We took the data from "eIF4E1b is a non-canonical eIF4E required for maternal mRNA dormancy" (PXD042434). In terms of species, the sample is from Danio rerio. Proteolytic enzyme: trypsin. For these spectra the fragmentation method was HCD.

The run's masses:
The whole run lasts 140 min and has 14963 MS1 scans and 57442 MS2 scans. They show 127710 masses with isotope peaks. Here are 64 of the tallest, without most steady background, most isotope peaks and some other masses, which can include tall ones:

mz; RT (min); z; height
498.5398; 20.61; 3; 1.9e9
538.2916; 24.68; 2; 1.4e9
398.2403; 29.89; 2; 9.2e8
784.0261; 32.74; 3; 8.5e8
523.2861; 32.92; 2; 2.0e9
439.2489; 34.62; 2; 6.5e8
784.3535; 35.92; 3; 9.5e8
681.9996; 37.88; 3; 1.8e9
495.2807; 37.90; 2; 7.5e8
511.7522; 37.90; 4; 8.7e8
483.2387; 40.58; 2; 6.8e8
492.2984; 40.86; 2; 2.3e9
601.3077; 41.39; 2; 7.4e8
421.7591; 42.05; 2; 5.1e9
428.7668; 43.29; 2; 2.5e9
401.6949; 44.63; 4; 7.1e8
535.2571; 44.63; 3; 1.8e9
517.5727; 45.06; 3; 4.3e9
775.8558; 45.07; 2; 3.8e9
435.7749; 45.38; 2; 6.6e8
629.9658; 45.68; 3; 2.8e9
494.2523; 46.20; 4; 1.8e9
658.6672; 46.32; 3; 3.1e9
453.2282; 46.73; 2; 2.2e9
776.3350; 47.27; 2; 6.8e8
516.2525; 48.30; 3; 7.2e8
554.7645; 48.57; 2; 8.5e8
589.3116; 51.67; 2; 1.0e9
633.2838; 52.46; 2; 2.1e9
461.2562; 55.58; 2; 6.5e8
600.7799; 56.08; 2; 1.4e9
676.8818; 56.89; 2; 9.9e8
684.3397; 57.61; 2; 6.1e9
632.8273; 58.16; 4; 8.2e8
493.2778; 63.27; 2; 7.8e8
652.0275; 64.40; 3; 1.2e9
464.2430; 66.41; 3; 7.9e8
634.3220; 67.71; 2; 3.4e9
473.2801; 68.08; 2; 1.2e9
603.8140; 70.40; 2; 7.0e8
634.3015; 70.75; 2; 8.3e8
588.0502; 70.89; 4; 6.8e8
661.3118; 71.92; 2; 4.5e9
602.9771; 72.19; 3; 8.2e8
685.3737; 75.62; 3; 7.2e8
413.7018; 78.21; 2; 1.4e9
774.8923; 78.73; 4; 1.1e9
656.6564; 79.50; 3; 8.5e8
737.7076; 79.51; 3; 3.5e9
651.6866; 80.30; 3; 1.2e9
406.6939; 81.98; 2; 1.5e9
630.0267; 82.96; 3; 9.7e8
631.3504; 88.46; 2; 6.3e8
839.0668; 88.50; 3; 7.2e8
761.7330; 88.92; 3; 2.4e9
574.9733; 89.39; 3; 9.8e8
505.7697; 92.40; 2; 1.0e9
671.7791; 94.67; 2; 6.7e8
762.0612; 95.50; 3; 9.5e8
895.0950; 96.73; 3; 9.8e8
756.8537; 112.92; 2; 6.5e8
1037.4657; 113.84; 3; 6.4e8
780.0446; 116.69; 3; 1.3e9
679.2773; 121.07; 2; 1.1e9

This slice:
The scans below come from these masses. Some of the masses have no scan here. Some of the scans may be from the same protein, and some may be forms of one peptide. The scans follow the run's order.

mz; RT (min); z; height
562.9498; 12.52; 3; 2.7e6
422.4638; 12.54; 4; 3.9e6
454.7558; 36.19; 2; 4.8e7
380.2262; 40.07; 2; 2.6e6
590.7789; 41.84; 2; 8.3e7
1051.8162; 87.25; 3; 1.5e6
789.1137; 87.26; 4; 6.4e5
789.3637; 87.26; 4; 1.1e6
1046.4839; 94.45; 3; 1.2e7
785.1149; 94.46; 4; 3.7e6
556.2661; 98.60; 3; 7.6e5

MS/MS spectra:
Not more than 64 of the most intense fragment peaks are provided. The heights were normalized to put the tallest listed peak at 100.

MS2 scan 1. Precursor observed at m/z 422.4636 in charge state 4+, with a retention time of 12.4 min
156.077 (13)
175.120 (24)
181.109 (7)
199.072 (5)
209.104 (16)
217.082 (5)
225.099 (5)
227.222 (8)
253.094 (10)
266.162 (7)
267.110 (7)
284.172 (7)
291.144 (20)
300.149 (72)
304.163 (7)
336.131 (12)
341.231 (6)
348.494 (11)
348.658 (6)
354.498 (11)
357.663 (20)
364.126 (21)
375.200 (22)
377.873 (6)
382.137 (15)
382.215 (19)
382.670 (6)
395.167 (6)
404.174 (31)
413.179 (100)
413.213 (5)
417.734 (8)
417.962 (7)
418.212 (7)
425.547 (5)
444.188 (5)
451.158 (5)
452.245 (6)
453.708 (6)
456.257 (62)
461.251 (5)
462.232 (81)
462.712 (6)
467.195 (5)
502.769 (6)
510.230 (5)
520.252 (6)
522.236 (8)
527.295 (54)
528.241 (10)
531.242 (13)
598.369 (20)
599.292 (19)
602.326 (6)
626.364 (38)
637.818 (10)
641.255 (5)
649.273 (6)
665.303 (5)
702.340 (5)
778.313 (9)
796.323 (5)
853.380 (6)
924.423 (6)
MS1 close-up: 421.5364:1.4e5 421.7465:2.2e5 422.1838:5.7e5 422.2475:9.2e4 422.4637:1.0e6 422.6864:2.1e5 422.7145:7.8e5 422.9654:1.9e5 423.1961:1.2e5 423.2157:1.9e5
Ranking: {"RAIDAVHASTHDEHK": "secure, 99%"}
From: PAT1 homolog 2 (patl2, E7FAC4)
Interpreted peaks: y2 284.172; y3 413.213; y4 528.241; y5 665.303; y7 853.380; y8 924.423; y8(2+) 462.712; y9(2+) 531.242; y9(3+) 354.498; b3 341.231; b4 456.257; b5 527.295; b6 626.364; b7(2+) 382.215; b8(2+) 417.734; b9(2+) 461.251; b12(2+) 637.818; b12(3+) 425.547; b13(2+) 702.340; y2-H2O 266.162; y4-H2O 510.230; y8-H2O(2+) 453.708; y9-H2O(2+) 522.236; b9-H2O(2+) 452.245; b10-H2O(2+) 502.769; a6 598.369; prec-H2O(4+) 417.962; prec-NH3(4+) 418.212; int HDE-H2O 364.126; int HDE 382.137

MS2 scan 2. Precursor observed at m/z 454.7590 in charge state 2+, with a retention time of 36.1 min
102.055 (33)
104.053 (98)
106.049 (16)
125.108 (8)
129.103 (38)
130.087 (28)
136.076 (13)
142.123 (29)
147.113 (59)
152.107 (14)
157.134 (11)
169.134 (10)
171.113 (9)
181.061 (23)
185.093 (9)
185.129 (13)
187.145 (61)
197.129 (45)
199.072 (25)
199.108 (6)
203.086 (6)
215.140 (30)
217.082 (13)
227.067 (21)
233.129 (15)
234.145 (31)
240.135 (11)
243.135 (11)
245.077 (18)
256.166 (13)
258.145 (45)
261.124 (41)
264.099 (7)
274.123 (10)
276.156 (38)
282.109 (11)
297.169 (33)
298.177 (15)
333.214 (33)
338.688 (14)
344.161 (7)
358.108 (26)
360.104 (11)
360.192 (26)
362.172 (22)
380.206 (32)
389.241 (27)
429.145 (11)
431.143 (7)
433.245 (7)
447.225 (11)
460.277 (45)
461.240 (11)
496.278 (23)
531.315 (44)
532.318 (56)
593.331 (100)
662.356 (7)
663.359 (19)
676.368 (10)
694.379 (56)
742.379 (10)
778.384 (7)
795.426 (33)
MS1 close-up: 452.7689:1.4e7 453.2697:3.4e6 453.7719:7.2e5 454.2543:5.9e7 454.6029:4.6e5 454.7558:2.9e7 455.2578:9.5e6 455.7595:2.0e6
Ranking: {"LTTPYVSK": "secure, 99%"}
From: PAT1 homolog 2 (patl2, E7FAC4)
Interpreted peaks: y1 147.113; y2 234.145; y3 333.214; y4 496.278; y5 593.331; y5(2+) 297.169; y6 694.379; y7 795.426; b2 215.140; y1-H2O 129.103; y1-NH3 130.087; y6-H2O 676.368; y6-H2O(2+) 338.688; b2-H2O 197.129; b3-H2O 298.177; a2 187.145; int TPY-H2O 344.161; int PYV 360.192; int TPY 362.172; int PYVS 447.225; int TPYV 461.240; imm(Y) 136.076
Likely interfering peptide: EDMAALEK (2+), giving b2 245.077; y2 276.156; y3 389.241; y4 460.277; y5 531.315; y6 662.356

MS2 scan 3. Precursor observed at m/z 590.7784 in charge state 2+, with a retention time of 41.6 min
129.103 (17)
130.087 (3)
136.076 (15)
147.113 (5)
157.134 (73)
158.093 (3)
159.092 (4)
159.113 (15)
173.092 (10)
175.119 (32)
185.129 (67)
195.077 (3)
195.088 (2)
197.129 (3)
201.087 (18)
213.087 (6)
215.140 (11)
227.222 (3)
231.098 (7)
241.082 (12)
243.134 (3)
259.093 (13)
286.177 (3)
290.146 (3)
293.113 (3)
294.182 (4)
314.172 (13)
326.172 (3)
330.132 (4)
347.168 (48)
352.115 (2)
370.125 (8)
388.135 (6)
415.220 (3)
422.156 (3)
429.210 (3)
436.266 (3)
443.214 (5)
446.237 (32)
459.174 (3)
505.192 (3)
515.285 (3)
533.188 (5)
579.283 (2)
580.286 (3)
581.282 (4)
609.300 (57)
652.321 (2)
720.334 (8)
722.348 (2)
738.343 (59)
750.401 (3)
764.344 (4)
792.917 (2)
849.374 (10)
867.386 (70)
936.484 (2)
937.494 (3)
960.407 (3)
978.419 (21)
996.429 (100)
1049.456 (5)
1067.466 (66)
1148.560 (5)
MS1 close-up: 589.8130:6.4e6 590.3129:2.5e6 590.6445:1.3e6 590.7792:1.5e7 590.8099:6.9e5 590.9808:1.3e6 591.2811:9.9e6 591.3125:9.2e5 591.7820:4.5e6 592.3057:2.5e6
Ranking: {"LAEEEYVGDR": "secure, 99%"}
From: PAT1 homolog 2 (patl2, E7FAC4)
Interpreted peaks: y1 175.119; y2 290.146; y3 347.168; y4 446.237; y5 609.300; y6 738.343; y7 867.386; y8 996.429; y9 1067.466; b2 185.129; b3 314.172; b4 443.214; y1-NH3 158.093; y4-NH3 429.210; y6-H2O 720.334; y7-H2O 849.374; y8-H2O 978.419; y9-H2O 1049.456; a2 157.134; a3 286.177; a4 415.220; int AE-CO 173.092; int AE 201.087; int EE-CO 231.098; int EE-H2O 241.082; int EE 259.093; int EY 293.113; int AEE 330.132; int EEE-H2O 370.125; int EEE 388.135; int EEY 422.156; int AEEE 459.174; imm(Y) 136.076

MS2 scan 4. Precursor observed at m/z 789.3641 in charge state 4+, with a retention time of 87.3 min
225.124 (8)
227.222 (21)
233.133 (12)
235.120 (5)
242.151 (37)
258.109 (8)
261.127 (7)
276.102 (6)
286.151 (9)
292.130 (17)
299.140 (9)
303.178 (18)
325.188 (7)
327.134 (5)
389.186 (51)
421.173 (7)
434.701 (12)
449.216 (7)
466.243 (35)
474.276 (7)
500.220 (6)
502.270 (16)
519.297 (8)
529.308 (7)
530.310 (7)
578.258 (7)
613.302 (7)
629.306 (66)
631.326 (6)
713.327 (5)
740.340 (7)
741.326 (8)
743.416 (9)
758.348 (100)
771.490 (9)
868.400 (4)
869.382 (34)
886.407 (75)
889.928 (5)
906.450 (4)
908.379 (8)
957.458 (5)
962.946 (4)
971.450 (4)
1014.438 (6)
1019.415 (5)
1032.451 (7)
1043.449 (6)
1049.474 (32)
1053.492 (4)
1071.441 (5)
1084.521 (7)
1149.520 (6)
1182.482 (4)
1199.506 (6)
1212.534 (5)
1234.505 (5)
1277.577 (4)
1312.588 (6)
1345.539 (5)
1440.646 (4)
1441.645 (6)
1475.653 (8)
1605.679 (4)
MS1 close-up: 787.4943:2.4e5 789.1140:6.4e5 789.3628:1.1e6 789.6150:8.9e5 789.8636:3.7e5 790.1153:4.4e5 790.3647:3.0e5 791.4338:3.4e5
Ranking: {"LQM[Oxidation]IQLQSENPHLDDYYYQEYYQR picked at isotope +1": "secure, 99%"}
From: PAT1 homolog 2 (patl2, E7FAC4)
Interpreted peaks: y2 303.178; y3 466.243; y4 629.306; y5 758.348; y6 886.407; y7 1049.474; y8 1212.534; b2 242.151; b3 389.186; b4 502.270; b6 743.416; b15(2+) 889.928; b16(2+) 971.450; y2-NH3 286.151; y3-NH3 449.216; y5-H2O 740.340; y5-NH3 741.326; y6-H2O 868.400; y6-NH3 869.382; y6-H2O(2+) 434.701; y7-NH3 1032.451; b2-NH3 225.124; b3-CH4SO 325.188; b5-NH3 613.302; b16-NH3(2+) 962.946; a4 474.276; int M[Oxidation]I-CO 233.133; int PH 235.120; int QE 258.109; int M[Oxidation]I 261.127; int QM[Oxidation] 276.102; int YQ 292.130; int YY-CO 299.140; int YY 327.134; int YQE 421.173; int PHLDD 578.258

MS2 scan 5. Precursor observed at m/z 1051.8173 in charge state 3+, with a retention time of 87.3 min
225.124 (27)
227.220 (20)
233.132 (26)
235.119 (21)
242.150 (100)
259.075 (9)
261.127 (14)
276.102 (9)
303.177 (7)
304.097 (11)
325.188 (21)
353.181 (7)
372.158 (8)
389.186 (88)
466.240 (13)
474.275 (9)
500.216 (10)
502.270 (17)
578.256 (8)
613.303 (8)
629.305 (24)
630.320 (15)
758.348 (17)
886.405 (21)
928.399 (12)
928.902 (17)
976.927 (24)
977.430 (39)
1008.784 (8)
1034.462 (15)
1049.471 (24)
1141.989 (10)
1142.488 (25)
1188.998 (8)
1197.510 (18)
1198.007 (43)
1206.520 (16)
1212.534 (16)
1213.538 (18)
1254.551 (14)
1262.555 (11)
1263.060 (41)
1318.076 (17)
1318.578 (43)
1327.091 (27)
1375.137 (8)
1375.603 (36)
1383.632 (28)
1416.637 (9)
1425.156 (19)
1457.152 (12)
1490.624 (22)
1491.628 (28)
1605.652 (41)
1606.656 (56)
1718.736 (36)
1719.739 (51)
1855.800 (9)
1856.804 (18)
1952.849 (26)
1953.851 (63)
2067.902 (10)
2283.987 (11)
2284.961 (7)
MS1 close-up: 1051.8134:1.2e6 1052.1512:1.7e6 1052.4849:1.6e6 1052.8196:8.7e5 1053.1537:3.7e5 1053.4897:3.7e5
Ranking: {"LQM[Oxidation]IQLQSENPHLDDYYYQEYYQR": "secure, 99%"}
From: PAT1 homolog 2 (patl2, E7FAC4)
Interpreted peaks: y2 303.177; y3 466.240; y4 629.305; y5 758.348; y6 886.405; y7 1049.471; y8 1212.534; y9 1375.603; y10 1490.624; y11 1605.652; y12 1718.736; y13 1855.800; y13(2+) 928.399; y14 1952.849; y14(2+) 976.927; y17(2+) 1141.989; y19(2+) 1262.555; b2 242.150; b3 389.186; b4 502.270; b20(2+) 1263.060; y18-NH3(2+) 1197.510; y20-NH3(2+) 1318.076; b2-NH3 225.124; b3-CH4SO 325.188; b3-NH3 372.158; b5-NH3 613.303; b20-NH3(2+) 1254.551; a4 474.275; int M[Oxidation]I-CO 233.132; int PH 235.119; int M[Oxidation]I 261.127; int QM[Oxidation] 276.102; int PHLDD 578.256; y13(2+)+i 928.902; y14(2+)+i 977.430; y17(2+)+i 1142.488; y18-NH3(2+)+i 1198.007; y8+i 1213.538; y20-NH3(2+)+i 1318.578; y10+i 1491.628; y11+i 1606.656; y12+i 1719.739; y13+i 1856.804

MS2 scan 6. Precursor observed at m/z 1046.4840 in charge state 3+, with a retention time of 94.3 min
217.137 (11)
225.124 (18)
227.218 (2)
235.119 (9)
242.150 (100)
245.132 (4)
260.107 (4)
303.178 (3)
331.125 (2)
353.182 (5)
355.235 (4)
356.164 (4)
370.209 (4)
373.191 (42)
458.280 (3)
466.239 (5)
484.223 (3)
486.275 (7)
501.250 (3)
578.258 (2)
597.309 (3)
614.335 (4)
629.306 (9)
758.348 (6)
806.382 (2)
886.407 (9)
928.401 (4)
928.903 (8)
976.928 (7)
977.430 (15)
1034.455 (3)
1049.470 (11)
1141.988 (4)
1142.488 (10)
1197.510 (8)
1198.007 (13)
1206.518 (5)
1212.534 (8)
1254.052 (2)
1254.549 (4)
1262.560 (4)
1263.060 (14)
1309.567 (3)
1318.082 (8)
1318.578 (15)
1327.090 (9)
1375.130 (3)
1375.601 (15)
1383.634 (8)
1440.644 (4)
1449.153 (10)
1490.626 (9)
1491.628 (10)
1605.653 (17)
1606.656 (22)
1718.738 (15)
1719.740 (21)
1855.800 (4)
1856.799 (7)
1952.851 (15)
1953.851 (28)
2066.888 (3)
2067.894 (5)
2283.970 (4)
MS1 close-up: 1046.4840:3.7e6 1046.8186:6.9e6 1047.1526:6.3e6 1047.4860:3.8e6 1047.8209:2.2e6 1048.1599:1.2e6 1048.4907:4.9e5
Against scan 5, this peptide measures about 16.00 Da lighter. The peaks in common include scan 5's y11, y12, y13, y13(2+), y14, y14(2+), y17(2+) and y19(2+). Shifted by that mass: that scan's b3 to 373.191, b4 to 486.275.
Ranking: {"LQMIQLQSENPHLDDYYYQEYYQR": "secure, 99%"}
From: PAT1 homolog 2 (patl2, E7FAC4)
Interpreted peaks: y2 303.178; y3 466.239; y4 629.306; y5 758.348; y6 886.407; y7 1049.470; y8 1212.534; y9 1375.601; y10 1490.626; y11 1605.653; y12 1718.738; y13 1855.800; y13(2+) 928.401; y14 1952.851; y14(2+) 976.928; y15 2066.888; y17(2+) 1141.988; y19(2+) 1262.560; b2 242.150; b3 373.191; b4 486.275; b5 614.335; y18-NH3(2+) 1197.510; y19-NH3(2+) 1254.052; y20-NH3(2+) 1318.082; b2-NH3 225.124; b3-NH3 356.164; b5-NH3 597.309; a4 458.280; int MI-CO 217.137; int PH 235.119; int MI 245.132; int QM 260.107; int SEN 331.125; int IQL 355.235; int QLQ 370.209; int QMIQ 501.250; int PHLDD 578.258; y13(2+)+i 928.903; y14(2+)+i 977.430; y17(2+)+i 1142.488; y18-NH3(2+)+i 1198.007; y19-NH3(2+)+i 1254.549; y20-NH3(2+)+i 1318.578; y10+i 1491.628; y11+i 1606.656; y12+i 1719.740; y13+i 1856.799; y14+i 1953.851; y15+i 2067.894

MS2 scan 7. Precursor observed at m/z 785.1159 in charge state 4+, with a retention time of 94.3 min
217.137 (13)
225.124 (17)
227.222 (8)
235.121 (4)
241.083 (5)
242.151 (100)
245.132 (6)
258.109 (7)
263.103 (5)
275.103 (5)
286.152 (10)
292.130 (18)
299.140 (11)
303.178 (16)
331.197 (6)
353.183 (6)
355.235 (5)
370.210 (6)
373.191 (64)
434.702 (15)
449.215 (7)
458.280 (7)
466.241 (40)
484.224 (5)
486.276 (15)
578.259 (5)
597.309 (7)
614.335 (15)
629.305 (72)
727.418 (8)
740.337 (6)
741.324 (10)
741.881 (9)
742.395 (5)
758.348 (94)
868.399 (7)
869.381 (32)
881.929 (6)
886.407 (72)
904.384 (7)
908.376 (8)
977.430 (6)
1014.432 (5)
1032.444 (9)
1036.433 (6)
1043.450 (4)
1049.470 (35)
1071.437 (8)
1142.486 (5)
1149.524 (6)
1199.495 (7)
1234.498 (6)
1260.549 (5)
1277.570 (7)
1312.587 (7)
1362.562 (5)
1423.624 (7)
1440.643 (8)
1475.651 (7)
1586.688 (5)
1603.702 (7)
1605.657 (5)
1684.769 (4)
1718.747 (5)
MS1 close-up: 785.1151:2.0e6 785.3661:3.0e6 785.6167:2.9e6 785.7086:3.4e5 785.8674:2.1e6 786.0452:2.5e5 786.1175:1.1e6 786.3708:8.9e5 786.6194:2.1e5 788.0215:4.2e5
The same neutral mass as scan 6, at another charge and at about the same time. Recurring here: that scan's y2, y3, y4, y5, y6, y7, y11 and y12.
Ranking: {"LQMIQLQSENPHLDDYYYQEYYQR": "secure, 99%"}
From: PAT1 homolog 2 (patl2, E7FAC4)
Interpreted peaks: y2 303.178; y3 466.241; y4 629.305; y5 758.348; y6 886.407; y7 1049.470; y11 1605.657; y12 1718.747; b2 242.151; b3 373.191; b4 486.276; b5 614.335; b6 727.418; b15(2+) 881.929; y2-NH3 286.152; y3-NH3 449.215; y5-H2O 740.337; y5-NH3 741.324; y6-H2O 868.399; y6-NH3 869.381; y6-H2O(2+) 434.702; y7-NH3 1032.444; b2-NH3 225.124; b5-NH3 597.309; a4 458.280; int MI-CO 217.137; int PH 235.121; int MI 245.132; int QE 258.109; int YQ 292.130; int IQL 355.235; int QLQ 370.210; int PHLDD 578.259

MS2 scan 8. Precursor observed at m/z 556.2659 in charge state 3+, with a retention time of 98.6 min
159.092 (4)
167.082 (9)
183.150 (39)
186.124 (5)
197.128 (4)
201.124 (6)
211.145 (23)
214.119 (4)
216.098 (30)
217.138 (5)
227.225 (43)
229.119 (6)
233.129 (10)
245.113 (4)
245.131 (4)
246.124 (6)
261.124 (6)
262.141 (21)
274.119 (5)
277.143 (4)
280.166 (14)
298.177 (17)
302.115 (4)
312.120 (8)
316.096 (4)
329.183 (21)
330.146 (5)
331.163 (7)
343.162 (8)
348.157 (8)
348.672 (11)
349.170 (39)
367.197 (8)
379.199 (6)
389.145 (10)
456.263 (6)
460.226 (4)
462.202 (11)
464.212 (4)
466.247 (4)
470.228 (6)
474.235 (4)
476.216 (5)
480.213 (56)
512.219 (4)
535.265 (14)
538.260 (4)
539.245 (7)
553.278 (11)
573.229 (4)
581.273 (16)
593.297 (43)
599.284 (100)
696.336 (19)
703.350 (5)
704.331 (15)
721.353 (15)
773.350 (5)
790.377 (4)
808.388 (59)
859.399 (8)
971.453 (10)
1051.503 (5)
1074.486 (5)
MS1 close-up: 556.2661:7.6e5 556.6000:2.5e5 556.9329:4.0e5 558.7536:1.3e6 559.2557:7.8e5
Ranking: {"PLSWDPYSQIMSDK": "secure, 99%"}
From: PAT1 homolog 2 (patl2, E7FAC4)
Interpreted peaks: y2 262.141; y3 349.170; y4 480.213; y5 593.297; y6 721.353; y7 808.388; y8 971.453; b2 211.145; b3 298.177; b5 599.284; b6 696.336; b7 859.399; b9 1074.486; y2-NH3 245.113; y3-H2O 331.163; y4-H2O 462.202; y6-H2O 703.350; y6-NH3 704.331; y7-H2O 790.377; b3-H2O 280.166; b4-H2O 466.247; b5-H2O 581.273; a2 183.150; int LS 201.124; int SQ 216.098; int IM-CO 217.138; int PY-CO 233.129; int IM 245.131; int SW-CO 246.124; int PY 261.124; int SW 274.119; int WD 302.115; int SQI 329.183; int PYS-H2O 330.146; int PYS 348.157; int SWD 389.145; int SQIM 460.226; int PYSQ 476.216; imm(W) 159.092

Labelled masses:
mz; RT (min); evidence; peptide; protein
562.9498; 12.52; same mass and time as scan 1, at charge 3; RAIDAVHASTHDEHK; patl2
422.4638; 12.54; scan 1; RAIDAVHASTHDEHK; patl2
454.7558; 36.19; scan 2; LTTPYVSK; patl2
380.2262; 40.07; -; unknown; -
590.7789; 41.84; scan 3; LAEEEYVGDR; patl2
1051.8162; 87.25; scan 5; LQM[Oxidation]IQLQSENPHLDDYYYQEYYQR; patl2
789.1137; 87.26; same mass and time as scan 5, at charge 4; LQM[Oxidation]IQLQSENPHLDDYYYQEYYQR; patl2
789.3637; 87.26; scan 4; LQM[Oxidation]IQLQSENPHLDDYYYQEYYQR picked at isotope +1; patl2
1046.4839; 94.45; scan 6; LQMIQLQSENPHLDDYYYQEYYQR; patl2
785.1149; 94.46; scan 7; LQMIQLQSENPHLDDYYYQEYYQR; patl2
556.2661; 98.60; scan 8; PLSWDPYSQIMSDK; patl2

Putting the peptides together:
- Scans 1, 2, 3, 4, 5, 6, 7 and 8: 5 peptides of PAT1 homolog 2 (patl2, E7FAC4). These scans cover residues 349-362, 370-393, 398-407, 415-422 and 449-463 of its 714 residues.